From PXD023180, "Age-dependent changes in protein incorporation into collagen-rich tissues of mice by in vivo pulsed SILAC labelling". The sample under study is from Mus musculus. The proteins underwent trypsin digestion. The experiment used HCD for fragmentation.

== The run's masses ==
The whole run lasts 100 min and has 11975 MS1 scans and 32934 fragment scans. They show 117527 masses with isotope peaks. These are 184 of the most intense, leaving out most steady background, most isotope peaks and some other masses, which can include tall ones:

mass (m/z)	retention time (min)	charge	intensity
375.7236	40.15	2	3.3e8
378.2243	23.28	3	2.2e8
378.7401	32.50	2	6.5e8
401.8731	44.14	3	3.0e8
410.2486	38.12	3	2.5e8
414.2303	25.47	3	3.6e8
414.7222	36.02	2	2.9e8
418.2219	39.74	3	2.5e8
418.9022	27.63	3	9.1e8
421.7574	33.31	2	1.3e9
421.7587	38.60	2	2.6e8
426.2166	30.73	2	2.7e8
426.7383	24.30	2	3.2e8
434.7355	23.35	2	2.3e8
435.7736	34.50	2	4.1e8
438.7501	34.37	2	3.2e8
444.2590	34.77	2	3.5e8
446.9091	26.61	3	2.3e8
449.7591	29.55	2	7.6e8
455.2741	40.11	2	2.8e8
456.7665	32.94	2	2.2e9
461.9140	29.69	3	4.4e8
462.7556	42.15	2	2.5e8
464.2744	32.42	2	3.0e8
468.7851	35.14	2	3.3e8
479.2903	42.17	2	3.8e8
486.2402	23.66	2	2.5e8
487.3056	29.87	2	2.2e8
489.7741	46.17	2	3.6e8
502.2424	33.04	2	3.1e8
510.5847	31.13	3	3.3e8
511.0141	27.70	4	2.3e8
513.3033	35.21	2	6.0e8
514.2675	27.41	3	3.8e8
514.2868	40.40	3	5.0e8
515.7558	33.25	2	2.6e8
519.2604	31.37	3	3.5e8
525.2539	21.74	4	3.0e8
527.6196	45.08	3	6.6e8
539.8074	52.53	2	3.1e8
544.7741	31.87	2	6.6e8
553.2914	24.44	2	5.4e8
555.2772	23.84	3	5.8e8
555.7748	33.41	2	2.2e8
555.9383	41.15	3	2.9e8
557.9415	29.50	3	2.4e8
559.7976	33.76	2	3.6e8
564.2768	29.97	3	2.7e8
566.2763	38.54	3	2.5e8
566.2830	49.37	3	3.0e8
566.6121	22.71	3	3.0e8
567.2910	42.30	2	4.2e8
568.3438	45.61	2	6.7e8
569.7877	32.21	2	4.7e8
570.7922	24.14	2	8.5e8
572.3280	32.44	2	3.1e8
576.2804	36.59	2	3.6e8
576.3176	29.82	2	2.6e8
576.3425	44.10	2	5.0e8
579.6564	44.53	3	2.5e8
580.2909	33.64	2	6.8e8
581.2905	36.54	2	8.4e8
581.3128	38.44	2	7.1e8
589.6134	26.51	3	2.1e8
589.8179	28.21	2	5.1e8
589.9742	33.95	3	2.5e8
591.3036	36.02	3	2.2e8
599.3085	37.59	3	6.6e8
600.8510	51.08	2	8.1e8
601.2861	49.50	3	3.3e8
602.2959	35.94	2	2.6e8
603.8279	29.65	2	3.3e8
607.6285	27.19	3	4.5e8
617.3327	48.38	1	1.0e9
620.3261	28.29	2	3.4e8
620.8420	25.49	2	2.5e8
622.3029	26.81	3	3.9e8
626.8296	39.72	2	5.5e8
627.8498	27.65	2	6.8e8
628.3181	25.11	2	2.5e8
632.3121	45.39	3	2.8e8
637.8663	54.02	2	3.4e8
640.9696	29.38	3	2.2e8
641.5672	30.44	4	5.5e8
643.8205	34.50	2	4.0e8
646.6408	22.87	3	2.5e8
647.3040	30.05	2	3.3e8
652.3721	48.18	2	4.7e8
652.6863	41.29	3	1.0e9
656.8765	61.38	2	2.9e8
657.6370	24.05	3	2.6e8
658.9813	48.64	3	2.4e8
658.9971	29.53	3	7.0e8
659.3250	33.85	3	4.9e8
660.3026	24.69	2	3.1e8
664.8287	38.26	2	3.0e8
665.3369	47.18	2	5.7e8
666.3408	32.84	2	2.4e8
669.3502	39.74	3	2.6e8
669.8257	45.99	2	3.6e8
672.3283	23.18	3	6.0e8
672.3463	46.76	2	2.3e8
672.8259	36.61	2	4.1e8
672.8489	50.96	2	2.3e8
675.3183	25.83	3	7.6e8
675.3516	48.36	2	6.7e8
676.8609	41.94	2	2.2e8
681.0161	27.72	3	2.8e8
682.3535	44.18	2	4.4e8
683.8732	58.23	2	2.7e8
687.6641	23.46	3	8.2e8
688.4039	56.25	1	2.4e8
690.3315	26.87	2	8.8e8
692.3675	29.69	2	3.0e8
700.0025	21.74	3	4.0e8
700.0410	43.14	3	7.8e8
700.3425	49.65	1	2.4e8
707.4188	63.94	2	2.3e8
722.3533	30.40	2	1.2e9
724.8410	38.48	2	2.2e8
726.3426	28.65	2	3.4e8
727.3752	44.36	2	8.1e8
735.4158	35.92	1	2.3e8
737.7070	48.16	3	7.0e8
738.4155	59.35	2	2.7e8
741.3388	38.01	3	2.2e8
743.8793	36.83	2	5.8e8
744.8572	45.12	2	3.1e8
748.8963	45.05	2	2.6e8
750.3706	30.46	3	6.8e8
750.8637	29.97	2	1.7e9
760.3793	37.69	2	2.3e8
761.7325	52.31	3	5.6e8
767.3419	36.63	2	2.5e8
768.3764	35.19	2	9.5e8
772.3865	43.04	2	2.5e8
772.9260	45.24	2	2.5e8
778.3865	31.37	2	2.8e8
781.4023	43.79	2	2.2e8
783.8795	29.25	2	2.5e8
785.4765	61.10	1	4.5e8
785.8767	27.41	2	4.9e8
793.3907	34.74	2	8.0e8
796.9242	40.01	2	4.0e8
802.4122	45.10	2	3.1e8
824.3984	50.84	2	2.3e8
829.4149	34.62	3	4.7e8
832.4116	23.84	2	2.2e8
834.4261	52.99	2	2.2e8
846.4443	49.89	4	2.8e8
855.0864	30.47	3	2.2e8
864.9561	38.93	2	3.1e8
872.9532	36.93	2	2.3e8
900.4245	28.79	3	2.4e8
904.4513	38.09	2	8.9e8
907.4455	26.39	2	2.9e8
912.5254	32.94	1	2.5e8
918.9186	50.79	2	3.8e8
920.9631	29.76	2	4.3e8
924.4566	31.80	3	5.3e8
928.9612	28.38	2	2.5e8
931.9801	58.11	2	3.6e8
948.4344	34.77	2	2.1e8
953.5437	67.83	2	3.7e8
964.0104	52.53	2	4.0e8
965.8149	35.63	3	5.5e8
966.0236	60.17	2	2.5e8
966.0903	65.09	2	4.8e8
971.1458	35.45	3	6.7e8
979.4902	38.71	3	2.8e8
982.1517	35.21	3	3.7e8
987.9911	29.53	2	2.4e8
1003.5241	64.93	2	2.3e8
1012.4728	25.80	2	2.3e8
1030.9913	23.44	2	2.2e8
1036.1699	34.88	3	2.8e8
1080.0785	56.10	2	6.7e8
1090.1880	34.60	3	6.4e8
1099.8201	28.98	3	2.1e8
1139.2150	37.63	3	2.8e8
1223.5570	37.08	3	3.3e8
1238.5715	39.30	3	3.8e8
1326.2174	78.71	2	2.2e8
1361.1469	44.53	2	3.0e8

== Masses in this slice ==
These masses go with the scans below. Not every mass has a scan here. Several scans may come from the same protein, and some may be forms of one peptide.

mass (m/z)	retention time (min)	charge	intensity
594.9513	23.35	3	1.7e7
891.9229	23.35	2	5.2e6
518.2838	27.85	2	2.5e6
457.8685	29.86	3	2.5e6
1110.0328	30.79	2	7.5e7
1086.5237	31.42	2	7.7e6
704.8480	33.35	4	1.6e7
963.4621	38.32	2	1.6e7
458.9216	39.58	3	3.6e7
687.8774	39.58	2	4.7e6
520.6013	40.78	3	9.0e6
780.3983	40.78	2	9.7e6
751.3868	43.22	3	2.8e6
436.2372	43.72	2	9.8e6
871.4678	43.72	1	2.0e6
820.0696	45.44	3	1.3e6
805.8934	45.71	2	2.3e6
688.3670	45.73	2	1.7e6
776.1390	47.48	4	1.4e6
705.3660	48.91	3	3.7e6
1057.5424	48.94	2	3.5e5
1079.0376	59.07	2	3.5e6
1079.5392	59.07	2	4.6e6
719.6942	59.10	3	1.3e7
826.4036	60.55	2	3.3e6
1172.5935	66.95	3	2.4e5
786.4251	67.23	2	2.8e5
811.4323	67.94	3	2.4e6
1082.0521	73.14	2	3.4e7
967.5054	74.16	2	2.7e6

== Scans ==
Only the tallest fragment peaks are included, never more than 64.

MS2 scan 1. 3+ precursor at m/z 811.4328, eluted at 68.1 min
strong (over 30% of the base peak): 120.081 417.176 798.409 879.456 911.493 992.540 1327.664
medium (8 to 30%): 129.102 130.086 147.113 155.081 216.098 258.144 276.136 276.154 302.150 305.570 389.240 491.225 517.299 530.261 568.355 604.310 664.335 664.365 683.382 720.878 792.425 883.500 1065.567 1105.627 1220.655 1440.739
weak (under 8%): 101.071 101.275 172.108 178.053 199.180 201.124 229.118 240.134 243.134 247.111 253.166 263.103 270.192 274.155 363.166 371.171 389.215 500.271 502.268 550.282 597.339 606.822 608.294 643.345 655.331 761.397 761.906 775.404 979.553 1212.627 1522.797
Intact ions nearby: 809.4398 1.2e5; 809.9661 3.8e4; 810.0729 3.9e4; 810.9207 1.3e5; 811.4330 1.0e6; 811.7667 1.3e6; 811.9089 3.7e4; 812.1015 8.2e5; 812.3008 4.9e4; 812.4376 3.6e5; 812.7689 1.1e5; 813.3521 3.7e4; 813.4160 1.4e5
Peak identities: y1 +K at 147.113 | y2 +E at 276.154 | y3 +I at 389.240 | y4 +Q at 517.299 | y5 +F at 664.365 | y6 +Q at 792.425 | y7 +S at 879.456 | y8 +I at 992.540 | y9 +L at 1105.627 | y10 +D at 1220.655 | y13^2+ +PGF at 761.397 | b2 +IR at 270.192 | b5 +IGQ at 568.355 | b6 +D at 683.382 | b7 +D at 798.409 | b8 +L at 911.493 | b10 +PG at 1065.567 | b11 +F at 1212.627 | b11^2+ at 606.822 | b12 +D at 1327.664 | b12^2+ at 664.335 | b13 +L at 1440.739 | b13^2+ at 720.878 | y1-H2O at 129.102 | y1-NH3 at 130.086 | y2-H2O at 258.144 | y4-NH3 at 500.271 | y6-NH3 at 775.404 | b2-NH3 at 253.166 | b12-H2O^2+ at 655.331 | a8 at 883.500 | internal PG at 155.081 | internal IS at 201.124 | internal SQ at 216.098 | internal DL at 229.118 | internal IE at 243.134 | internal FD at 263.103 | internal QF at 276.136 | internal PGF at 302.150 | internal SQF at 363.166 | internal FQI at 389.215 | internal PGFD at 417.176 | internal SQFQ at 491.225 | internal PGFDL at 530.261 | internal PGFDLI at 643.345 | immonium Q at 101.071 | immonium F at 120.081
Call: IRIGQDDLPGFDLISQFQIEK
Chance of being right: 99%
Protein: Collagen alpha-1(IX) chain (Col9a1, Q05722)

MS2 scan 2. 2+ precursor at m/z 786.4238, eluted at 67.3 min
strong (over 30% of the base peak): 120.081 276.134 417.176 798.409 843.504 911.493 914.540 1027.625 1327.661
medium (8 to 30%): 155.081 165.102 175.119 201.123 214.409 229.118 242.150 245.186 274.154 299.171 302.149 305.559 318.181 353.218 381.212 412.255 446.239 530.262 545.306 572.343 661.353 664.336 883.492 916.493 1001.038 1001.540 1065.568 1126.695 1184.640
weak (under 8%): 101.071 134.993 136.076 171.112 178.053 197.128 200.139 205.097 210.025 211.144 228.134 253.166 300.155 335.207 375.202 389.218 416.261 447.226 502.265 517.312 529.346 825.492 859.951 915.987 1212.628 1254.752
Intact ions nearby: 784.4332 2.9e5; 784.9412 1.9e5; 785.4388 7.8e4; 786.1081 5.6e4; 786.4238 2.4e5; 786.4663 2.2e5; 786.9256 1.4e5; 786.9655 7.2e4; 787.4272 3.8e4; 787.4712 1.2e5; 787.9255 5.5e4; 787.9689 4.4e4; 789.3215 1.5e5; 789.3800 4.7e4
Relative to scan 1, this peptide measures about 860.44 Da lighter. Shared peaks include that scan's b7, b8, b10, b11, b12 and b12^2+. Moved by the same mass: scan 1's y9 to 245.186 (y2 here).
Peak identities: y2 +LI at 245.186 | y6 at 661.353 | b7 at 798.409 | b8 +L at 911.493 | b10 +PG at 1065.568 | b11 +F at 1212.628 | b12 +D at 1327.661 | b12^2+ at 664.336 | b2-NH3 at 253.166 | a8 at 883.492 | a11 at 1184.640 | internal IGQ at 299.171 | internal PGF at 302.149 | internal PGFD at 417.176 | internal PGFDL at 530.262 | immonium Q at 101.071 | immonium F at 120.081
Call: IRIGQDDLPGFDLI
Chance of being right: 75%
Other contenders: another sequence or form 25%
Protein: Collagen alpha-1(IX) chain (Col9a1, Q05722), if the peptide is right

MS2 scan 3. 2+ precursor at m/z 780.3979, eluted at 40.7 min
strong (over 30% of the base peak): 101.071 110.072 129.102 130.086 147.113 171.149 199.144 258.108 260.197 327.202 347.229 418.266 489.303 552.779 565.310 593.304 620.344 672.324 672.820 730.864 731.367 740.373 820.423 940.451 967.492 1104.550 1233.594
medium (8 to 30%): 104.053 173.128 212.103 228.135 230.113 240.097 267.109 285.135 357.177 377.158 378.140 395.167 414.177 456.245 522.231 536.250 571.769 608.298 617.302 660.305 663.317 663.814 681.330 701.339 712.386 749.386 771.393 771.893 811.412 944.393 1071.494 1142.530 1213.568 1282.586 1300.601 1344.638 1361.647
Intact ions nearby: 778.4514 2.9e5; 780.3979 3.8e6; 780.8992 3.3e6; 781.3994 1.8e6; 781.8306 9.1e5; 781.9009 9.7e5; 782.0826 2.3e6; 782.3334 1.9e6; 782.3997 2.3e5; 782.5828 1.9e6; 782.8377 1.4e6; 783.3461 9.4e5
Peak identities: y1 +K at 147.113 | y2 +L at 260.197 | y3 +S at 347.229 | y4 +A at 418.266 | y5 +A at 489.303 | y6 +M at 620.344 | y7 +E at 749.386 | y8 +A at 820.423 | y9 +F at 967.492 | y10 +H at 1104.550 | y10^2+ at 552.779 | y11 +E at 1233.594 | y11^2+ at 617.302 | y12 +Q at 1361.647 | y12^2+ at 681.330 | y13^2+ +V at 730.864 | b2 +VV at 199.144 | b3 +Q at 327.202 | b4 +E at 456.245 | b5 +H at 593.304 | b6 +F at 740.373 | b7 +A at 811.412 | b8 +E at 940.451 | b9 +M at 1071.494 | b9^2+ at 536.250 | b10 +A at 1142.530 | b10^2+ at 571.769 | b11 +A at 1213.568 | b12 +S at 1300.601 | y1-H2O at 129.102 | y1-NH3 at 130.086 | y11-H2O^2+ at 608.298 | y12-H2O^2+ at 672.324 | y12-NH3^2+ at 672.820 | b12-H2O at 1282.586 | a2 at 171.149 | a5 at 565.310 | precursor-H2O^2+ at 771.393 | internal AAS-H2O at 212.103 | internal VQ at 228.135 | internal AAS at 230.113 | internal QE-H2O at 240.097 | internal QE at 258.108 | internal EH at 267.109 | internal HF at 285.135 | internal VQE at 357.177 | internal QEH-H2O at 377.158 | internal QEH at 395.167 | internal EHF at 414.177 | immonium Q at 101.071 | immonium M at 104.053 | immonium H at 110.072 | y13^2+ isotope at 731.367 | precursor-H2O^2+ isotope at 771.893
Call: VVQEHFAEMAASLK
Chance of being right: 99%
Protein: a variant or close relative of Collagen alpha-1(IX) chain (Col9a1, Q05722)

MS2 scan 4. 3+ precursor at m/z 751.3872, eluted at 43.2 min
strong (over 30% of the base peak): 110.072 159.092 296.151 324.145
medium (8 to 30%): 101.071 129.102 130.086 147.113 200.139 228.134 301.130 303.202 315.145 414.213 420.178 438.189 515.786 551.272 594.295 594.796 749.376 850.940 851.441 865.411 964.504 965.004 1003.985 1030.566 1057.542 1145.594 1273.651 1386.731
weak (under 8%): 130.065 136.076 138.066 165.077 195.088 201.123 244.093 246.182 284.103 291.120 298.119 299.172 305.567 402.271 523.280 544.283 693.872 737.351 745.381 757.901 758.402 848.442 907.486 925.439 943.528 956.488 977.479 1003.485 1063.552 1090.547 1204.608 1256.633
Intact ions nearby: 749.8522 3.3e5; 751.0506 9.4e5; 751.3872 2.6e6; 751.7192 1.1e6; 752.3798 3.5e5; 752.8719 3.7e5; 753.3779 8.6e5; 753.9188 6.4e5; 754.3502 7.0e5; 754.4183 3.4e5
Peak identities: y1 +K at 147.113 | y2 +V at 246.182 | y3 +G at 303.202 | y4 +V at 402.271 | y9 at 943.528 | y10 +S at 1030.566 | y10^2+ at 515.786 | y11 +D at 1145.594 | y12 +Q at 1273.651 | y13 +I at 1386.731 | y13^2+ at 693.872 | y14^2+ +Q at 757.901 | y15^2+ +W at 850.940 | y16^2+ +I at 907.486 | y17^2+ +N at 964.504 | y18^2+ +W at 1057.542 | b2 +HW at 324.145 | b3 +N at 438.189 | b4 +I at 551.272 | b5 +W at 737.351 | b6 +Q at 865.411 | b15^2+ at 925.439 | b17^2+ +VG at 1003.485 | y1-H2O at 129.102 | y1-NH3 at 130.086 | y12-NH3 at 1256.633 | b3-H2O at 420.178 | a2 at 296.151 | a4 at 523.280 | precursor-NH3^3+ at 745.381 | internal NI-CO at 200.139 | internal NI at 228.134 | internal QD at 244.093 | internal WN at 301.130 | internal WQ at 315.145 | internal WNI at 414.213 | immonium Q at 101.071 | immonium H at 110.072 | immonium W at 159.092 | y14^2+ isotope at 758.402 | y15^2+ isotope at 851.441 | y17^2+ isotope at 965.004 | b17^2+ isotope at 1003.985
Call: HWNIWQIQDSAGREQVGVK via the M+1 peak
Chance of being right: 99%
Protein: Collagen alpha-1(IX) chain (Col9a1, Q05722)

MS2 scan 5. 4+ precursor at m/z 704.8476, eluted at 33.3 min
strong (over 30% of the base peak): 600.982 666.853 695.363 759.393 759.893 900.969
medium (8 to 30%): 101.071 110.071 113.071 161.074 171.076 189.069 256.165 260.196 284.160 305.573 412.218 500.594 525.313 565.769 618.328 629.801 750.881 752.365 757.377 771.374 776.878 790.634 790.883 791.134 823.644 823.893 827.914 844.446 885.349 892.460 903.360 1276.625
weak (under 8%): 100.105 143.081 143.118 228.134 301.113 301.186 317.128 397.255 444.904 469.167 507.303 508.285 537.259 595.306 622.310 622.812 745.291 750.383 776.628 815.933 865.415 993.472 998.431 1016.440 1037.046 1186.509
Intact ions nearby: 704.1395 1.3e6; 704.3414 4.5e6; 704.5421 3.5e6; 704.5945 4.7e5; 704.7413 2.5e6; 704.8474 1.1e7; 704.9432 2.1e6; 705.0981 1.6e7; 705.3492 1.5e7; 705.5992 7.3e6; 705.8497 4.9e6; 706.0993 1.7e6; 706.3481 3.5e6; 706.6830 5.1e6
Peak identities: y2 +IK at 260.196 | y3 +H at 397.255 | y4 +Q at 525.313 | y11^2+ at 618.328 | y12^2+ +P at 666.853 | y12^3+ at 444.904 | y13^2+ +G at 695.363 | y14^2+ +Q at 759.393 | y15^2+ +I at 815.933 | y16^2+ +G at 844.446 | y17^2+ +P[Oxidation] at 900.969 | y17^3+ at 600.982 | b2 +GM at 189.069 | b3 +Q at 317.128 | b8 at 745.291 | b10 +TG at 903.360 | b11 +L at 1016.440 | b13 +P[Oxidation]G at 1186.509 | y4-H2O at 507.303 | y4-NH3 at 508.285 | y14-H2O^2+ at 750.383 | y14-NH3^2+ at 750.881 | b10-H2O at 885.349 | b11-H2O at 998.431 | a2 at 161.074 | internal P[Oxidation]G-CO at 143.081 | internal P[Oxidation]G at 171.076 | internal GLP[Oxidation] at 284.160 | internal QGD at 301.113 | internal P[Oxidation]GIQ at 412.218 | immonium Q at 101.071 | immonium H at 110.071 | y14^2+ isotope at 759.893
Call: GMQGDQGATGLP[Oxidation]GIQGPP[Oxidation]GRAPTDQHIK
Chance of being right: 70%
Other contenders: another sequence or form 30%
Protein: a variant or close relative of Collagen alpha-1(IX) chain (Col9a1, Q05722), if the peptide is right

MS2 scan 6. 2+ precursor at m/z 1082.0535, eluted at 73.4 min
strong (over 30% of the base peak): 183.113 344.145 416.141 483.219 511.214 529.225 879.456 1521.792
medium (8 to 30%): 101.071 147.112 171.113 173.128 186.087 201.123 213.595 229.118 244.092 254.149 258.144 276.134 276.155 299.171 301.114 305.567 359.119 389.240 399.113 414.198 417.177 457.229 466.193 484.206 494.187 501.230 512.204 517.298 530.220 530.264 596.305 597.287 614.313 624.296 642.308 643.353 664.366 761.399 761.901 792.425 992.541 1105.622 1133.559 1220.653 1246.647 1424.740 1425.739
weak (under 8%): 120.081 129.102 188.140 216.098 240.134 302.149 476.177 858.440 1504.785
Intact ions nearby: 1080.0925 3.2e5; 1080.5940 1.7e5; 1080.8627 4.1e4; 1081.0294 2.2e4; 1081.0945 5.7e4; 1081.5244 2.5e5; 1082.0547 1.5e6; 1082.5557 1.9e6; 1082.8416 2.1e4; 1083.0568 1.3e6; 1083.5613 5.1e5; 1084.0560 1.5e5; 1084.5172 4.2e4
Relative to scan 1, the neutral mass is about 269.18 Da lighter. The peaks in common include that scan's y4, y5, y6, y7, y8, y9, y10 and y13^2+. Shifted by that mass: scan 1's b5 to 299.171 (b3 here), b6 to 414.198 (b4 here), b7 to 529.225 (b5 here), b8 to 642.308 (b6 here).
Peak identities: y1 +K at 147.112 | y2 +E at 276.155 | y3 +I at 389.240 | y4 +Q at 517.298 | y5 +F at 664.366 | y6 +Q at 792.425 | y7 +S at 879.456 | y8 +I at 992.541 | y9 +L at 1105.622 | y10 +D at 1220.653 | y12 +GF at 1424.740 | y13 +P at 1521.792 | y13^2+ at 761.399 | b2 +IG at 171.113 | b3 +Q at 299.171 | b4 +D at 414.198 | b5 +D at 529.225 | b6 +L at 642.308 | y1-H2O at 129.102 | y2-H2O at 258.144 | b5-H2O at 511.214 | b6-H2O at 624.296 | a5 at 501.230 | a6 at 614.313 | internal IS-CO at 173.128 | internal IS-H2O at 183.113 | internal GQ at 186.087 | internal IS at 201.123 | internal SQ at 216.098 | internal DL at 229.118 | internal QD at 244.092 | internal QF at 276.134 | internal GQD at 301.114 | internal PGF at 302.149 | internal DDL at 344.145 | internal QDD at 359.119 | internal GQDD at 416.141 | internal PGFD at 417.177 | internal PGFDL at 530.264 | immonium Q at 101.071 | immonium F at 120.081 | y13^2+ isotope at 761.901 | y12 isotope at 1425.739
Call: IGQDDLPGFDLISQFQIEK
Chance of being right: 99%
Protein: Collagen alpha-1(IX) chain (Col9a1, Q05722)

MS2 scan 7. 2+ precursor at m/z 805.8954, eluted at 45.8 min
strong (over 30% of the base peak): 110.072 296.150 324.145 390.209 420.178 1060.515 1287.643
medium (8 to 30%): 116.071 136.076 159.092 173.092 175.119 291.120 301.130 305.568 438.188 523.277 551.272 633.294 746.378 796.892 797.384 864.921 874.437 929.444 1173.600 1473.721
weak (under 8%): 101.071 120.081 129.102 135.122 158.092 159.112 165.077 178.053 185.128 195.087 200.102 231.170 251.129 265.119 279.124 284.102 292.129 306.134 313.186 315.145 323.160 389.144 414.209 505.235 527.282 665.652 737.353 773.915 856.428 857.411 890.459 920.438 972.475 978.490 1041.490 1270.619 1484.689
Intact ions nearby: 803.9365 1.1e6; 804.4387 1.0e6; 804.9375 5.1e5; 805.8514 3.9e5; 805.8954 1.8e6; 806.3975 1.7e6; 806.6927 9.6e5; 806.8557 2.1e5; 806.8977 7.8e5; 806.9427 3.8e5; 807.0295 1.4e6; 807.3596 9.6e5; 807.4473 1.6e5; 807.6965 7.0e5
Peak identities: y1 +R at 175.119 | y4 +SAG at 390.209 | y5 +D at 505.235 | y6 +Q at 633.294 | y7 +I at 746.378 | y8 +Q at 874.437 | y9 +W at 1060.515 | y10 +I at 1173.600 | y11 +N at 1287.643 | y12 +W at 1473.721 | b2 +HW at 324.145 | b3 +N at 438.188 | b4 +I at 551.272 | b5 +W at 737.353 | b7 +QI at 978.490 | y1-NH3 at 158.092 | y8-H2O at 856.428 | y8-NH3 at 857.411 | y11-NH3 at 1270.619 | b2-H2O at 306.134 | b3-H2O at 420.178 | a2 at 296.150 | a4 at 523.277 | precursor-H2O^2+ at 796.892 | precursor-NH3^2+ at 797.384 | internal WN at 301.130 | internal WQ at 315.145 | immonium Q at 101.071 | immonium H at 110.072 | immonium W at 159.092
Call: HWNIWQIQDSAGR
Chance of being right: 99%
Protein: Collagen alpha-1(IX) chain (Col9a1, Q05722)

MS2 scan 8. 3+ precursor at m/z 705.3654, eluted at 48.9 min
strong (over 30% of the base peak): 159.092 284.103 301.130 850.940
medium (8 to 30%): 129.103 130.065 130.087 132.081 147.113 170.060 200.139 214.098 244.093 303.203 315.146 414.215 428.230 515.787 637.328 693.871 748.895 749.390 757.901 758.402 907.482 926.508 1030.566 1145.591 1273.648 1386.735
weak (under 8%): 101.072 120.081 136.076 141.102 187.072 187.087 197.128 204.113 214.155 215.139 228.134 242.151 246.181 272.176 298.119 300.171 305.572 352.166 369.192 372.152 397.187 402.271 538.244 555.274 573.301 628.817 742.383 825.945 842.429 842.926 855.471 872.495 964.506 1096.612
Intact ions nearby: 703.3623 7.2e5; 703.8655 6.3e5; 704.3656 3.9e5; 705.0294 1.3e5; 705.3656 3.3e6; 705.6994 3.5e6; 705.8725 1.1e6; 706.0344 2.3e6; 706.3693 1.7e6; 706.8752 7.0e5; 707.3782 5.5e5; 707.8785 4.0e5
Peak identities: y1 +K at 147.113 | y2 +V at 246.181 | y3 +G at 303.203 | y4 +V at 402.271 | y8 at 872.495 | y10 +SA at 1030.566 | y10^2+ at 515.787 | y11 +D at 1145.591 | y11^2+ at 573.301 | y12 +Q at 1273.648 | y12^2+ at 637.328 | y13 +I at 1386.735 | y13^2+ at 693.871 | y14^2+ +Q at 757.901 | y15^2+ +W at 850.940 | y16^2+ +I at 907.482 | y17^2+ +N at 964.506 | b2 +WN at 301.130 | b3 +I at 414.215 | y1-H2O at 129.103 | y1-NH3 at 130.087 | y8-NH3 at 855.471 | y9-NH3 at 926.508 | y12-NH3^2+ at 628.817 | y14-H2O^2+ at 748.895 | y14-NH3^2+ at 749.390 | y15-NH3^2+ at 842.429 | b2-NH3 at 284.103 | b3-NH3 at 397.187 | internal NI-CO at 200.139 | internal QI-CO at 214.155 | internal NI at 228.134 | internal QI at 242.151 | internal QD at 244.093 | internal IW-CO at 272.176 | internal IW at 300.171 | internal WQ at 315.146 | internal IWQ at 428.230 | immonium Q at 101.072 | immonium W at 159.092 | y14^2+ isotope at 758.402 | y15-NH3^2+ isotope at 842.926
Call: WNIWQIQDSAGREQVGVK
Chance of being right: 99%
Protein: Collagen alpha-1(IX) chain (Col9a1, Q05722)

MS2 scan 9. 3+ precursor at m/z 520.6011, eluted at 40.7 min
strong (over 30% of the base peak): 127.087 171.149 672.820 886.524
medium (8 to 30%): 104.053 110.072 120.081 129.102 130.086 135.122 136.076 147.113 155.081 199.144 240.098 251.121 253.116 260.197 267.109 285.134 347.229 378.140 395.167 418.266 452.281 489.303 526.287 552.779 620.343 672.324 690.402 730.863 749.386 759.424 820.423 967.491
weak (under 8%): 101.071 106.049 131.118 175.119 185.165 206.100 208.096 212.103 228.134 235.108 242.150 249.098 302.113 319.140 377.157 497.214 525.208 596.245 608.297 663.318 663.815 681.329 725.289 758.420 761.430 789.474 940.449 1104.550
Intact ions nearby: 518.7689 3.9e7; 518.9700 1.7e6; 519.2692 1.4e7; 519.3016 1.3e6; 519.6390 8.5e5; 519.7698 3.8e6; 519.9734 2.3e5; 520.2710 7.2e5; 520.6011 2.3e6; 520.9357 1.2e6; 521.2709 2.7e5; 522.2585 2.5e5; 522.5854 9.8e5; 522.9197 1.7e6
The same neutral mass as scan 3, at another charge and at about the same time. Shared peaks include that scan's y6, y7, y8, y9, y10, y10^2+, y12^2+ and y13^2+.
Peak identities: y1 +K at 147.113 | y2 +L at 260.197 | y3 +S at 347.229 | y4 +A at 418.266 | y5 +A at 489.303 | y6 +M at 620.343 | y7 +E at 749.386 | y8 +A at 820.423 | y9 +F at 967.491 | y10 +H at 1104.550 | y10^2+ at 552.779 | y12^2+ +QE at 681.329 | y13^2+ +V at 730.863 | b2 +VV at 199.144 | b8 at 940.449 | y1-H2O at 129.102 | y1-NH3 at 130.086 | y11-H2O^2+ at 608.297 | y12-H2O^2+ at 672.324 | y12-NH3^2+ at 672.820 | a2 at 171.149 | internal VQ at 228.134 | internal EH-H2O at 249.098 | internal EH at 267.109 | internal HF at 285.134 | internal QEH-H2O at 377.157 | internal QEH at 395.167 | immonium Q at 101.071 | immonium M at 104.053 | immonium H at 110.072 | immonium F at 120.081
Call: VVQEHFAEMAASLK
Chance of being right: 99%
Protein: a variant or close relative of Collagen alpha-1(IX) chain (Col9a1, Q05722)

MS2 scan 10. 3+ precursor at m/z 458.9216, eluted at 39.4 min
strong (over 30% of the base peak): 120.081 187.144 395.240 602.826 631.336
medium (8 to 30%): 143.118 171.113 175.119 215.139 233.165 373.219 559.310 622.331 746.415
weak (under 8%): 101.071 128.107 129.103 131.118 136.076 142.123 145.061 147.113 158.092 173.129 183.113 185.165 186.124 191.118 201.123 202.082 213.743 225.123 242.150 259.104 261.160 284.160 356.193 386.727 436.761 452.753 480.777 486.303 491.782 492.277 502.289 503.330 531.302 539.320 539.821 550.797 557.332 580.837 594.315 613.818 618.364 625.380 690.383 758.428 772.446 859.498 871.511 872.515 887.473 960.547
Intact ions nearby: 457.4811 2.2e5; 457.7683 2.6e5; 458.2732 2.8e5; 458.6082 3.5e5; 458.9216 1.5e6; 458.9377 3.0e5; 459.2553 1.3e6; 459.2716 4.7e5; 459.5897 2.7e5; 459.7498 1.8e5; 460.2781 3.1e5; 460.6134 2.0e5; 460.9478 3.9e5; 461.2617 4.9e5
Peak identities: y1 +R at 175.119 | y3 +PT at 373.219 | y4 +I at 486.303 | y6^2+ +FR at 395.240 | y7^2+ +D at 452.753 | y8^2+ +V at 502.289 | y9^2+ +N at 559.310 | y10^2+ +S at 602.826 | y11^2+ +G at 631.336 | b2 +LG at 171.113 | y1-NH3 at 158.092 | y3-NH3 at 356.193 | y5-NH3 at 625.380 | y6-NH3 at 772.446 | y6-NH3^2+ at 386.727 | y7-NH3 at 887.473 | y9-NH3^2+ at 550.797 | y10-NH3^2+ at 594.315 | y11-H2O^2+ at 622.331 | a2 at 143.118 | internal GS at 145.061 | internal SN at 202.082 | internal GSN at 259.104 | immonium F at 120.081
Call: LGSNVDFRIPTR
Chance of being right: 99%
Protein: Collagen alpha-1(IX) chain (Col9a1, Q05722)

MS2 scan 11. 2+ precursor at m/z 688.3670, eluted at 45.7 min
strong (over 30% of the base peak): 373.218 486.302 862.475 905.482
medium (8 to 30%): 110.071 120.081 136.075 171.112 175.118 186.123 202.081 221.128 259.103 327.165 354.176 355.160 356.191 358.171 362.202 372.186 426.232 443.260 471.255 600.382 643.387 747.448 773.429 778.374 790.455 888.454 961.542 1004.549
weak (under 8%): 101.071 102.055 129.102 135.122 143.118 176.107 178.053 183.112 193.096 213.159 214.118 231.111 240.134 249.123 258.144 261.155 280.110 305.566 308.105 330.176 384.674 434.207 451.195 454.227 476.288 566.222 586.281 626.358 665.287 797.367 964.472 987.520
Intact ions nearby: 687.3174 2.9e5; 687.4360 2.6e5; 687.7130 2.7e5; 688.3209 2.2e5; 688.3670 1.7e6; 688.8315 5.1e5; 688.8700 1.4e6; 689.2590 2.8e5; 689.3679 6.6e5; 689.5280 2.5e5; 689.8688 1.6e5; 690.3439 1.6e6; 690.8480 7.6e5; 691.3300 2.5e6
Against scan 10, this peptide measures about 0.98 Da heavier. Recurring here: that scan's b2, y1, y3 and y4.
Peak identities: y1 +R at 175.118 | y3 +PT at 373.218 | y4 +I at 486.302 | y5 +R[Deamidated] at 643.387 | y6 +F at 790.455 | y7 +D at 905.482 | y8 +V at 1004.549 | b2 +LG at 171.112 | b3 +S at 258.144 | b4 +N at 372.186 | b5 +V at 471.255 | b6 +D at 586.281 | y3-NH3 at 356.191 | y5-NH3 at 626.358 | y6-NH3 at 773.429 | y7-NH3 at 888.454 | y8-NH3 at 987.520 | b3-H2O at 240.134 | b4-H2O at 354.176 | b4-NH3 at 355.160 | b5-NH3 at 454.227 | a2 at 143.118 | a5 at 443.260 | internal NV-CO at 186.123 | internal SN at 202.081 | internal NV at 214.118 | internal GSN at 259.103 | internal GSNV at 358.171 | immonium F at 120.081
Call: LGSNVDFR[Deamidated]IPTR
Chance of being right: 90%
Protein: Collagen alpha-1(IX) chain (Col9a1, Q05722)

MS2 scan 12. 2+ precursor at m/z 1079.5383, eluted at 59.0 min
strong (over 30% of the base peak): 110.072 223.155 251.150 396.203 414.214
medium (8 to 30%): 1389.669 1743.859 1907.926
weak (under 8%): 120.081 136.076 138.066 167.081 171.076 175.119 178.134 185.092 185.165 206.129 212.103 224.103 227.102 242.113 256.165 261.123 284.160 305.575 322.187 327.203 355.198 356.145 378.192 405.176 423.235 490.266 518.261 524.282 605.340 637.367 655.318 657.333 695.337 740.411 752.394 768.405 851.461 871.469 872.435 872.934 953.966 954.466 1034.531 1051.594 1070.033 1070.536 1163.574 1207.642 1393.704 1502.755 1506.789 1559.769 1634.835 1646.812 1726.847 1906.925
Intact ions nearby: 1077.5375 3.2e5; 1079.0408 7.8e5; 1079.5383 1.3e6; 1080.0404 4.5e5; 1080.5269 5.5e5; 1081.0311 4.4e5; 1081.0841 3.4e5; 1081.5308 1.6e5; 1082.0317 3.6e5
Peak identities: y1 +R at 175.119 | y2 +F at 322.187 | y3 +T at 423.235 | y4 +T at 524.282 | y5 +L at 637.367 | y7 +SF at 871.469 | y8 +Y at 1034.531 | y9 +E at 1163.574 | y11 +PE at 1389.669 | y11^2+ at 695.337 | y12 +L at 1502.755 | y13 +G at 1559.769 | y14 +S at 1646.812 | y15 +P at 1743.859 | y15^2+ at 872.435 | y16 +Y at 1906.925 | y16^2+ at 953.966 | b2 +HL at 251.150 | b3 +Y at 414.214 | b6 +PSG at 655.318 | b7 +L at 768.405 | y15-NH3 at 1726.847 | b3-H2O at 396.203 | a2 at 223.155 | a7 at 740.411 | precursor-H2O^2+ at 1070.033 | internal PS-H2O at 167.081 | internal PS at 185.092 | internal PSG-H2O at 224.103 | internal PE at 227.102 | internal PSG at 242.113 | internal YP at 261.123 | internal PSGL at 355.198 | internal PEE at 356.145 | internal YPSG at 405.176 | immonium H at 110.072 | immonium F at 120.081 | immonium Y at 136.076 | y15^2+ isotope at 872.934 | y16^2+ isotope at 954.466 | precursor-H2O^2+ isotope at 1070.536 | y16 isotope at 1907.926
Call: HLYPSGLPEEYSFLTTFR via the M+1 peak
Chance of being right: 99%
Protein: Collagen alpha-1(IX) chain (Col9a1, Q05722)

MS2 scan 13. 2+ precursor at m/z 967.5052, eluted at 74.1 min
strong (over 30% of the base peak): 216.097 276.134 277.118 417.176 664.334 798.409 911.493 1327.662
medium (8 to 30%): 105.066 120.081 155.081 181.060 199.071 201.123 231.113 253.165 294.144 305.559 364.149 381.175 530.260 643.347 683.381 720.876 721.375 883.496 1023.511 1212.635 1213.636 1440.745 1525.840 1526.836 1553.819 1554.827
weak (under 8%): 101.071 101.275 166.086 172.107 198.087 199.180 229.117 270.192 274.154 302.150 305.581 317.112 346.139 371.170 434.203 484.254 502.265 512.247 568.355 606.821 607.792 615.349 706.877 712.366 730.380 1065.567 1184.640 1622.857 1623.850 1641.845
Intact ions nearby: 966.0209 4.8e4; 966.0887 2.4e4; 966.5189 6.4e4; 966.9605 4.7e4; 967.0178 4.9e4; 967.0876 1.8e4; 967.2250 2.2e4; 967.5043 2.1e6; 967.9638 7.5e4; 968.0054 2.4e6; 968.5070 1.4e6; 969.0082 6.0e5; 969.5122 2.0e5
Compared with scan 1, the neutral mass is about 498.28 Da lighter. Recurring here: that scan's b8, b10, b11, b11^2+, b12, b12^2+, b13 and b13^2+. Moved by the same mass: scan 1's y5 to 166.086 (y1 here), y6 to 294.144 (y2 here), y7 to 381.175 (y3 here).
Peak identities: y1 +F at 166.086 | y2 +Q at 294.144 | y3 +S at 381.175 | y9 at 1023.511 | b2 +IR at 270.192 | b5 +IGQ at 568.355 | b6 +D at 683.381 | b7 +D at 798.409 | b8 +L at 911.493 | b10 +PG at 1065.567 | b11 +F at 1212.635 | b11^2+ at 606.821 | b12 +D at 1327.662 | b12^2+ at 664.334 | b13 +L at 1440.745 | b13^2+ at 720.876 | b14 +I at 1553.819 | y2-H2O at 276.134 | y2-NH3 at 277.118 | y3-NH3 at 364.149 | b2-NH3 at 253.165 | b13-NH3^2+ at 712.366 | b15-H2O at 1622.857 | a8 at 883.496 | a11 at 1184.640 | a14 at 1525.840 | internal PG at 155.081 | internal SQ-H2O at 198.087 | internal IS at 201.123 | internal SQ at 216.097 | internal DL at 229.117 | internal PGF at 302.150 | internal PGFD at 417.176 | internal PGFDL at 530.260 | internal PGFDLI at 643.347 | immonium Q at 101.071 | immonium F at 120.081 | b13^2+ isotope at 721.375 | b11 isotope at 1213.636 | a14 isotope at 1526.836 | b14 isotope at 1554.827 | b15-H2O isotope at 1623.850
Call: IRIGQDDLPGFDLISQF
Chance of being right: 99%
Protein: Collagen alpha-1(IX) chain (Col9a1, Q05722)

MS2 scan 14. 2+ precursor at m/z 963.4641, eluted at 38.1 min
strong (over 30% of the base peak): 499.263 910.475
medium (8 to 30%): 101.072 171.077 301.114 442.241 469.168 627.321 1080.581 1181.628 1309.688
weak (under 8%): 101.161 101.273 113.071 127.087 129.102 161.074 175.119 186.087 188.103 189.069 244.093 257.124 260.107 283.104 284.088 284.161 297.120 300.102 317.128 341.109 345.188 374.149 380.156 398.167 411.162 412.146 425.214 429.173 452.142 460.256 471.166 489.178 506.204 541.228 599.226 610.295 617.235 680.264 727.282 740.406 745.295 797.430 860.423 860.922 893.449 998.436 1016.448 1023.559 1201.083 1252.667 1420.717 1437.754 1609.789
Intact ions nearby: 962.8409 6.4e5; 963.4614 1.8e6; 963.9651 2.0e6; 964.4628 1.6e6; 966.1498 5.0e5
Peak identities: y1 +R at 175.119 | y3 +P[Oxidation]G at 345.188 | y4 +P at 442.241 | y5 +G at 499.263 | y6 +Q at 627.321 | y7 +I at 740.406 | y8 +G at 797.430 | y9 +P[Oxidation] at 910.475 | y10 +L at 1023.559 | y11 +G at 1080.581 | y12 +T at 1181.628 | y13 +A at 1252.667 | y14 +G at 1309.688 | y15 +Q at 1437.754 | y17 +GD at 1609.789 | b2 +GM at 189.069 | b3 +Q at 317.128 | b4 +G at 374.149 | b5 +D at 489.178 | b6 +Q at 617.235 | b8 +GA at 745.295 | b11 +TGL at 1016.448 | y4-NH3 at 425.214 | y6-NH3 at 610.295 | y9-NH3 at 893.449 | y15-NH3 at 1420.717 | y18-H2O^2+ at 860.423 | y18-NH3^2+ at 860.922 | b3-NH3 at 300.102 | b5-H2O at 471.166 | b6-H2O at 599.226 | b8-H2O at 727.282 | b11-H2O at 998.436 | a2 at 161.074 | internal P[Oxidation]G at 171.077 | internal QG at 186.087 | internal DQ at 244.093 | internal QGA at 257.124 | internal MQ at 260.107 | internal GLP[Oxidation] at 284.161 | internal QGD at 301.114 | internal QGDQ at 429.173 | immonium Q at 101.072
Call: GMQGDQGATGLP[Oxidation]GIQGPP[Oxidation]GR
Chance of being right: 75%
Other contenders: another sequence or form 25%
Protein: a variant or close relative of Collagen alpha-1(IX) chain (Col9a1, Q05722), if the peptide is right

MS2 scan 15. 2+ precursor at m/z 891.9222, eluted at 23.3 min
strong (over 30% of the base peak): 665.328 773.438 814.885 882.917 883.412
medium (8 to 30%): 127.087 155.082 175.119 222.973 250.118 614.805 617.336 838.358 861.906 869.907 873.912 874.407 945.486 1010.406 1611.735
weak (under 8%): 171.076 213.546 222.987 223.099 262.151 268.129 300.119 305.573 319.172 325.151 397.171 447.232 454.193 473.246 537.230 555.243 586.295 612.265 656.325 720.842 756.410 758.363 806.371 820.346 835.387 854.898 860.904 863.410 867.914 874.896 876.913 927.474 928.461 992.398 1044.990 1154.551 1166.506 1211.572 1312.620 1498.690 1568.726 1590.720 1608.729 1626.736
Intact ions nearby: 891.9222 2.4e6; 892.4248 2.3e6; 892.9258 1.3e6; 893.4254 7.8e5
Peak identities: y1 +R at 175.119 | y2 +S at 262.151 | y3 +G at 319.172 | y4 +Q at 447.232 | y6 +GI at 617.336 | y7 +R at 773.438 | y9 +GD at 945.486 | y9^2+ at 473.246 | y11^2+ +PE at 586.295 | y12^2+ +G at 614.805 | y13^2+ +T at 665.328 | y15^2+ +GE at 758.363 | y16^2+ +P[Oxidation] at 814.885 | y17^2+ +P at 863.410 | b2 +GP at 155.082 | b3 +P[Oxidation] at 268.129 | b4 +G at 325.151 | b5 +E at 454.193 | b6 +T at 555.243 | b7 +G at 612.265 | b9 +PE at 838.358 | b11 +GD at 1010.406 | b12 +R at 1166.506 | b17 at 1608.729 | y7-NH3 at 756.410 | y9-H2O at 927.474 | y9-NH3 at 928.461 | y11-NH3 at 1154.551 | y12-NH3 at 1211.572 | y13-NH3 at 1312.620 | y13-H2O^2+ at 656.325 | y14-H2O^2+ at 720.842 | y15-NH3 at 1498.690 | y16-NH3 at 1611.735 | y16-NH3^2+ at 806.371 | y17-NH3^2+ at 854.898 | b3-H2O at 250.118 | b6-H2O at 537.230 | b9-H2O at 820.346 | b11-H2O at 992.398 | b17-H2O at 1590.720 | a2 at 127.087 | precursor-H2O^2+ at 882.917 | precursor-NH3^2+ at 883.412 | internal P[Oxidation]G at 171.076 | internal P[Oxidation]GE at 300.119 | internal PP[Oxidation]GE at 397.171
Call: GPP[Oxidation]GETGPEGDRGIQGSR
Chance of being right: 90%
Protein: a variant or close relative of Collagen alpha-1(IX) chain (Col9a1, Q05722)

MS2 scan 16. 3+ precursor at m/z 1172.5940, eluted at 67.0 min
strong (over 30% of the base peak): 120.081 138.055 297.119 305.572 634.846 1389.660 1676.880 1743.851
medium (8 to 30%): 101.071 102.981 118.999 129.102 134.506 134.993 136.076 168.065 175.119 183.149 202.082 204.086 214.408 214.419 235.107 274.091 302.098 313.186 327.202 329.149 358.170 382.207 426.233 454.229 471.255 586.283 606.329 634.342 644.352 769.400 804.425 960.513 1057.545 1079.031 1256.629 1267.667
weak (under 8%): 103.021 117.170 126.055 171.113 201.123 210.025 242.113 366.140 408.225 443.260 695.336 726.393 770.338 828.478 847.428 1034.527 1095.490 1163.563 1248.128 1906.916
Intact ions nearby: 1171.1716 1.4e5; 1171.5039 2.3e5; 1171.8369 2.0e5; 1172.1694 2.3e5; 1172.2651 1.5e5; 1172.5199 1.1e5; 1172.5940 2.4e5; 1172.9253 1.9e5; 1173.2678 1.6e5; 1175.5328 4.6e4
Peak identities: y1 +R at 175.119 | y8 at 1034.527 | y9 +E at 1163.563 | y11 +PE at 1389.660 | y11^2+ at 695.336 | y15 at 1743.851 | y16 +Y at 1906.916 | y18^2+ +HL at 1079.031 | b2 +LG at 171.113 | b5 +SNV at 471.255 | b6 +D at 586.283 | b5-NH3 at 454.229 | a5 at 443.260 | internal PSG at 242.113 | internal GSNV at 358.170 | immonium F at 120.081 | immonium Y at 136.076
Call: LGSNVDFRIPTRHLYPSGLPEEYSFLTTFR via the M+3 peak
Chance of being right: 70%
Other contenders: LGSN[Deamidated]VDFRIPTRHLYPSGLPEEYSFLTTFR via the M+2 peak 20%
The 1 Da shift has two readings: isotope or deamidation.
Protein: Collagen alpha-1(IX) chain (Col9a1, Q05722)

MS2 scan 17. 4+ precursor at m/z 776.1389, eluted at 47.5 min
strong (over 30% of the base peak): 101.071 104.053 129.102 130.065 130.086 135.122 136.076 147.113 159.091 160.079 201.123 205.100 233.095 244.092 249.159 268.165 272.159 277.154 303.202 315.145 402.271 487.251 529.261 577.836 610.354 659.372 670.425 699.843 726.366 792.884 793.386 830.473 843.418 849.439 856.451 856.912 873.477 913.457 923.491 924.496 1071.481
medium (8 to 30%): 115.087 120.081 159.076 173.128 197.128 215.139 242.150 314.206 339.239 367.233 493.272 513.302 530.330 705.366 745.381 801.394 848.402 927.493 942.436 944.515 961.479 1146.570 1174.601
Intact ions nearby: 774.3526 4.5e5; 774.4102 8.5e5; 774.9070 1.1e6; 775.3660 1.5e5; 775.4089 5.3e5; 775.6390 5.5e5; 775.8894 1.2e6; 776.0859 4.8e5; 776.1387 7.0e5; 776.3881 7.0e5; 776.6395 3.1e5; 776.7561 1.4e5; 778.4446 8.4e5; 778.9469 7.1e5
Peak identities: y1 +K at 147.113 | y3 +GV at 303.202 | y4 +V at 402.271 | y8 at 873.477 | y9 +A at 944.515 | y11 +DS at 1146.570 | b2 +MT at 233.095 | b12^2+ at 699.843 | b13^2+ +W at 792.884 | b14^2+ +Q at 856.912 | b15^2+ +I at 913.457 | y1-H2O at 129.102 | y1-NH3 at 130.086 | y8-NH3 at 856.451 | y9-NH3 at 927.493 | a2 at 205.100 | immonium Q at 101.071 | immonium M at 104.053 | immonium W at 159.091 | b13^2+ isotope at 793.386
Call: MTGSTLEKHWNIWQIQDSAGREQ[Deamidated]VGVK via the M+2 peak
Chance of being right: 90%
Protein: Collagen alpha-1(IX) chain (Col9a1, Q05722)

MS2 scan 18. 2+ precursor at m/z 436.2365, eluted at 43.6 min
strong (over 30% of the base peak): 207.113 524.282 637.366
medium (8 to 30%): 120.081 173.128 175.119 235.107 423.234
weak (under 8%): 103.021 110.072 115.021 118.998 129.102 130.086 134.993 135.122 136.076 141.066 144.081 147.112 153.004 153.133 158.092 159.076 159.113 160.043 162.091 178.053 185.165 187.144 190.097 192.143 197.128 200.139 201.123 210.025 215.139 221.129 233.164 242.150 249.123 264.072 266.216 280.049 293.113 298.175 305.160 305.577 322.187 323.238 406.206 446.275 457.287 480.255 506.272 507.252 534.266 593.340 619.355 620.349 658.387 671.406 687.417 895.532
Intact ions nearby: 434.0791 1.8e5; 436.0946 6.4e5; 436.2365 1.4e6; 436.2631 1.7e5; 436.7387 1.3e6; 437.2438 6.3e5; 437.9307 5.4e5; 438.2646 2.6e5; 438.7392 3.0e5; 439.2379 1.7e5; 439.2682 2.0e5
Peak identities: y1 +R at 175.119 | y2 +F at 322.187 | y3 +T at 423.234 | y4 +T at 524.282 | y5 +L at 637.366 | b2 +SF at 235.107 | y1-NH3 at 158.092 | y2-NH3 at 305.160 | y3-NH3 at 406.206 | y4-H2O at 506.272 | y4-NH3 at 507.252 | y5-H2O at 619.355 | a2 at 207.113 | internal LT-CO at 187.144 | internal LT-H2O at 197.128 | internal LT at 215.139 | internal TF-CO at 221.129 | internal TF at 249.123 | immonium F at 120.081
Call: SFLTTFR
Chance of being right: 99%
Protein: Collagen alpha-1(IX) chain (Col9a1, Q05722)

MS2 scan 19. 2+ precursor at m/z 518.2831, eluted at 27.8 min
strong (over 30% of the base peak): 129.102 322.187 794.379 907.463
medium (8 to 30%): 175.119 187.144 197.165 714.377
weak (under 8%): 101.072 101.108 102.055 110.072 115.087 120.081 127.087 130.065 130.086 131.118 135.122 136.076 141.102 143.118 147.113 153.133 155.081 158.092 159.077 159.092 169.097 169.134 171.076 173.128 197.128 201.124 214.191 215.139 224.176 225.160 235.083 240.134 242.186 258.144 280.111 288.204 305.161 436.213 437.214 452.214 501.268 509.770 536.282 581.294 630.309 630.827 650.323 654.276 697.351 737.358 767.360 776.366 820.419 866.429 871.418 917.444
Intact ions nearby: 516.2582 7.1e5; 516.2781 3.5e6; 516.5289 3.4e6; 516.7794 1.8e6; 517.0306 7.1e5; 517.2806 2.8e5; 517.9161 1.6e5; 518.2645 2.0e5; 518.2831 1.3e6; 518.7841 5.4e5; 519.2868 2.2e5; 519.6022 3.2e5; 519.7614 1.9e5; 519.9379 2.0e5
Peak identities: y1 +R at 175.119 | y2 +F at 322.187 | y3 +D at 437.214 | y4 +V at 536.282 | y5 +N at 650.323 | y6 +S at 737.358 | y7 +G at 794.379 | y8 +L at 907.463 | b2 +KL at 242.186 | b7 at 714.377 | y1-NH3 at 158.092 | y2-NH3 at 305.161 | y7-H2O at 776.366 | b2-H2O at 224.176 | b2-NH3 at 225.160 | b7-NH3 at 697.351 | a1 at 101.108 | a2 at 214.191 | precursor-NH3^2+ at 509.770 | internal LGS-H2O at 240.134 | internal LGS at 258.144 | immonium F at 120.081
Call: KLGSNVDFR
Chance of being right: 99%
Protein: Collagen alpha-1(IX) chain (Col9a1, Q05722)

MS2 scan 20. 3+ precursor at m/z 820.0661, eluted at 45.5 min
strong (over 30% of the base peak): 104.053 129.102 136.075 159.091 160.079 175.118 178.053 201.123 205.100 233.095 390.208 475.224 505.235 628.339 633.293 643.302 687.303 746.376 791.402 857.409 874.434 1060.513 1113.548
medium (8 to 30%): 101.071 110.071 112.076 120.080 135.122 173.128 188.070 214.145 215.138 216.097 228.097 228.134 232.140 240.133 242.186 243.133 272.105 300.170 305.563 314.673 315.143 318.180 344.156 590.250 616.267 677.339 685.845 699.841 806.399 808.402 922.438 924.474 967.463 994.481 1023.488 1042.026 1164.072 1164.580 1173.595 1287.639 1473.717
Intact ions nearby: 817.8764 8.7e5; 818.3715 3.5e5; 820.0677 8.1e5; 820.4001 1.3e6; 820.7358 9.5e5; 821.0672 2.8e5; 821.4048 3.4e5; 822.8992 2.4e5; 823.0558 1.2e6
Against scan 7, the neutral mass is about 847.40 Da heavier. The peaks in common include that scan's y5, y6, y7, y8, y9, y10, y11 and y12.
Peak identities: y1 +R at 175.118 | y2 +G at 232.140 | y4 +SA at 390.208 | y5 +D at 505.235 | y6 +Q at 633.293 | y7 +I at 746.376 | y8 +Q at 874.434 | y9 +W at 1060.513 | y10 +I at 1173.595 | y11 +N at 1287.639 | y12 +W at 1473.717 | y19^2+ at 1113.548 | y20^2+ +T at 1164.072 | b2 +MT at 233.095 | b11^2+ at 643.302 | b12^2+ +I at 699.841 | y6-NH3 at 616.267 | y8-NH3 at 857.409 | b3-H2O at 272.105 | b9-H2O at 967.463 | a2 at 205.100 | internal TL at 215.138 | internal SAG at 216.097 | internal NI at 228.134 | internal LE at 243.133 | internal IW at 300.170 | internal WQ at 315.143 | immonium Q at 101.071 | immonium M at 104.053 | immonium H at 110.071 | immonium W at 159.091 | y20^2+ isotope at 1164.580
Call: MTGSTLEKHWNIWQIQDSAGR
Chance of being right: 99%
Protein: Collagen alpha-1(IX) chain (Col9a1, Q05722)

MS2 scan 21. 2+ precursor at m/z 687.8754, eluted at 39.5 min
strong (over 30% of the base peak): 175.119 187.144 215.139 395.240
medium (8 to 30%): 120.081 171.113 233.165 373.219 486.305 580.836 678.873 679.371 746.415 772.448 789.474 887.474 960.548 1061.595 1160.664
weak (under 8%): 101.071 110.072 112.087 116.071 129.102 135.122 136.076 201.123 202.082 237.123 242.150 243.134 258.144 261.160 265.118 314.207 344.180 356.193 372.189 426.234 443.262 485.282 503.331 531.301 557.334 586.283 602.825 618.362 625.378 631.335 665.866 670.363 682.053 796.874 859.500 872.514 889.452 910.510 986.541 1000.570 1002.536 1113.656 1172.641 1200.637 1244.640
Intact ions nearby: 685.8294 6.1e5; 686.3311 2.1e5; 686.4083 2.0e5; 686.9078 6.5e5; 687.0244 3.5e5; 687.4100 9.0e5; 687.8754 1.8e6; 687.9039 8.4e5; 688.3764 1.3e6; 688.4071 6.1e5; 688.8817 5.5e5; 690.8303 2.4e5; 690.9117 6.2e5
Same neutral mass as scan 10, at another charge and at about the same time. Recurring here: that scan's b2, y1, y3, y4, y6^2+, y10^2+ and y11^2+.
Peak identities: y1 +R at 175.119 | y3 +PT at 373.219 | y4 +I at 486.305 | y6 +FR at 789.474 | y6^2+ at 395.240 | y10^2+ at 602.825 | y11^2+ +G at 631.335 | b2 +LG at 171.113 | b3 +S at 258.144 | b4 +N at 372.189 | b6 +VD at 586.283 | b8 +FR at 889.452 | b9 +I at 1002.536 | b11 +PT at 1200.637 | y3-NH3 at 356.193 | y5-NH3 at 625.378 | y6-NH3 at 772.448 | y7-NH3 at 887.474 | y8-NH3 at 986.541 | y11-NH3 at 1244.640 | a11 at 1172.641 | precursor-H2O^2+ at 678.873 | precursor-NH3^2+ at 679.371 | internal SN at 202.082 | immonium R-NH3 at 112.087 | immonium F at 120.081
Call: LGSNVDFRIPTR
Chance of being right: 99%
Protein: Collagen alpha-1(IX) chain (Col9a1, Q05722)

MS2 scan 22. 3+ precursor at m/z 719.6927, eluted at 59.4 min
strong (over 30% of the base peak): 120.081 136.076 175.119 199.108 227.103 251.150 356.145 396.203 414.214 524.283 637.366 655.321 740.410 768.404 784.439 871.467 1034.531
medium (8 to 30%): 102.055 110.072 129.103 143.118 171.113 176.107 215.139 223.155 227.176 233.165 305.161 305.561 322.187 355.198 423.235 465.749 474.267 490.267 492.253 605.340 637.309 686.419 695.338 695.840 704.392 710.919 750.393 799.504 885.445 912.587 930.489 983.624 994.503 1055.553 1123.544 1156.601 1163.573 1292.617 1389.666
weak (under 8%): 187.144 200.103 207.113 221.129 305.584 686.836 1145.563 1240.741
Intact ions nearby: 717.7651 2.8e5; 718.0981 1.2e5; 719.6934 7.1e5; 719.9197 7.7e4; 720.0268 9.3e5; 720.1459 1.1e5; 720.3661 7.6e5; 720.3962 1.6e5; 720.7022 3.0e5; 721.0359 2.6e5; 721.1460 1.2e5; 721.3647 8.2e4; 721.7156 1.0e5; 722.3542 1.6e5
Relative to scan 18, this peptide measures about 1285.60 Da heavier. Recurring here: that scan's y1, y2, y3, y4 and y5.
Peak identities: y1 +R at 175.119 | y2 +F at 322.187 | y3 +T at 423.235 | y4 +T at 524.283 | y5 +L at 637.366 | y6 +F at 784.439 | y7 +S at 871.467 | y8 +Y at 1034.531 | y9 +E at 1163.573 | y10 +E at 1292.617 | y11 +P at 1389.666 | y11^2+ at 695.338 | b2 +HL at 251.150 | b3 +Y at 414.214 | b6 +PSG at 655.321 | b7 +L at 768.404 | b9 +PE at 994.503 | b10 +E at 1123.544 | y2-NH3 at 305.161 | y9-H2O at 1145.563 | b3-H2O at 396.203 | b6-H2O at 637.309 | b7-H2O at 750.393 | a2 at 223.155 | a7 at 740.410 | internal GL-CO at 143.118 | internal GL at 171.113 | internal LT-CO at 187.144 | internal PE-CO at 199.108 | internal LT at 215.139 | internal PE at 227.103 | internal PSGL at 355.198 | internal PEE at 356.145 | immonium E at 102.055 | immonium H at 110.072 | immonium F at 120.081 | immonium Y at 136.076 | y11^2+ isotope at 695.840
Call: HLYPSGLPEEYSFLTTFR
Chance of being right: 99%
Protein: Collagen alpha-1(IX) chain (Col9a1, Q05722)

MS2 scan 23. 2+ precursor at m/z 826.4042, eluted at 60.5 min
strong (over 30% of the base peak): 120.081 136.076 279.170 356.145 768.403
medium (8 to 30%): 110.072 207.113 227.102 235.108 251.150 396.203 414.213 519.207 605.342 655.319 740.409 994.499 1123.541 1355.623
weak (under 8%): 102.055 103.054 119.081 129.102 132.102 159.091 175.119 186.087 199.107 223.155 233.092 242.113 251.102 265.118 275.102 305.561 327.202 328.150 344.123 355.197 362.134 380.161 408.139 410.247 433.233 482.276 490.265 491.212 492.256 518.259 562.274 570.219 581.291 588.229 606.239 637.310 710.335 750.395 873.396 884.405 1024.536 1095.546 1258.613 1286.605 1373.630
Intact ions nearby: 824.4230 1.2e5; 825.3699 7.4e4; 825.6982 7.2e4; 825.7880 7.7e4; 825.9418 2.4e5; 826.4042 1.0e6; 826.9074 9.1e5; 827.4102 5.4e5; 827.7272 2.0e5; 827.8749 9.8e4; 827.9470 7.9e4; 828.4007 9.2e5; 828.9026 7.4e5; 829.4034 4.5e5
Compared with scan 22, this peptide measures about 505.26 Da lighter. The peaks in common include that scan's b2, b3, b6, b7, b9 and b10. Shifted by that mass: scan 22's y5 to 132.102 (y1 here), y6 to 279.170 (y2 here), y11 to 884.405 (y7 here).
Peak identities: y1 +L at 132.102 | y2 +F at 279.170 | y7 at 884.405 | b2 +HL at 251.150 | b3 +Y at 414.213 | b6 +PSG at 655.319 | b7 +L at 768.403 | b8^2+ +P at 433.233 | b9 +E at 994.499 | b10 +E at 1123.541 | b10^2+ at 562.274 | b11 +Y at 1286.605 | b12 +S at 1373.630 | b3-H2O at 396.203 | b6-H2O at 637.310 | b7-H2O at 750.395 | b12-H2O at 1355.623 | a2 at 223.155 | a7 at 740.409 | a10 at 1095.546 | a11 at 1258.613 | internal PE-CO at 199.107 | internal SF-CO at 207.113 | internal PE at 227.102 | internal YS-H2O at 233.092 | internal SF at 235.108 | internal PSG at 242.113 | internal YS at 251.102 | internal PSGL at 355.197 | internal PEE at 356.145 | internal PEEY at 519.207 | internal PSGLPE at 581.291 | internal PEEYS at 606.239 | immonium E at 102.055 | immonium H at 110.072 | immonium F at 120.081 | immonium Y at 136.076
Call: HLYPSGLPEEYSFL
Chance of being right: 99%
Protein: Collagen alpha-1(IX) chain (Col9a1, Q05722)

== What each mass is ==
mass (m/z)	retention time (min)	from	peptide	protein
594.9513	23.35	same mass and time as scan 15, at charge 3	GPP[Oxidation]GETGPEGDRGIQGSR	a variant or close relative of Col9a1
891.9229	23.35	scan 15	GPP[Oxidation]GETGPEGDRGIQGSR	a variant or close relative of Col9a1
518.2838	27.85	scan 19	KLGSNVDFR	Col9a1
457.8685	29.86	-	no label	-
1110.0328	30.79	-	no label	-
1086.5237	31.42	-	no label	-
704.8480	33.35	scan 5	GMQGDQGATGLP[Oxidation]GIQGPP[Oxidation]GRAPTDQHIK (uncertain)	a variant or close relative of Col9a1, if the peptide is right
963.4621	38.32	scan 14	GMQGDQGATGLP[Oxidation]GIQGPP[Oxidation]GR (uncertain)	a variant or close relative of Col9a1, if the peptide is right
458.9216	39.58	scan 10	LGSNVDFRIPTR	Col9a1
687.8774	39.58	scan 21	LGSNVDFRIPTR	Col9a1
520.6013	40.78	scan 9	VVQEHFAEMAASLK	a variant or close relative of Col9a1
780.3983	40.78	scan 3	VVQEHFAEMAASLK	a variant or close relative of Col9a1
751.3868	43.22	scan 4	HWNIWQIQDSAGREQVGVK via the M+1 peak	Col9a1
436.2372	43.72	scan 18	SFLTTFR	Col9a1
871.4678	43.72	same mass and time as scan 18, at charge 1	SFLTTFR	Col9a1
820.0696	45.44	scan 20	MTGSTLEKHWNIWQIQDSAGR	Col9a1
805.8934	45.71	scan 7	HWNIWQIQDSAGR	Col9a1
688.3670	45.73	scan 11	LGSNVDFR[Deamidated]IPTR	Col9a1
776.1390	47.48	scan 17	MTGSTLEKHWNIWQIQDSAGREQ[Deamidated]VGVK via the M+2 peak	Col9a1
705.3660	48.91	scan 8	WNIWQIQDSAGREQVGVK	Col9a1
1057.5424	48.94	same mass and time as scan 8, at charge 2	WNIWQIQDSAGREQVGVK	Col9a1
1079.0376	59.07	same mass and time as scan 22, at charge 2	HLYPSGLPEEYSFLTTFR	Col9a1
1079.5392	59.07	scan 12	HLYPSGLPEEYSFLTTFR via the M+1 peak	Col9a1
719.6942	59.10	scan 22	HLYPSGLPEEYSFLTTFR	Col9a1
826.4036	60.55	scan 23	HLYPSGLPEEYSFL	Col9a1
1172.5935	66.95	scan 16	LGSNVDFRIPTRHLYPSGLPEEYSFLTTFR via the M+3 peak (uncertain)	Col9a1
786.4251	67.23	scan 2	IRIGQDDLPGFDLI (uncertain)	Col9a1, if the peptide is right
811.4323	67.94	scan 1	IRIGQDDLPGFDLISQFQIEK	Col9a1
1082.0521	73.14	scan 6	IGQDDLPGFDLISQFQIEK	Col9a1
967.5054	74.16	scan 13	IRIGQDDLPGFDLISQF	Col9a1

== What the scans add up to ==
- Scans 1, 3, 4, 6, 7, 8, 9, 10, 11, 12, 13, 15, 16, 17, 18, 19, 20, 21, 22 and 23: 16 peptides of Collagen alpha-1(IX) chain (Col9a1, Q05722) or of its close relatives. Scans 2, 5 and 14 may belong here too.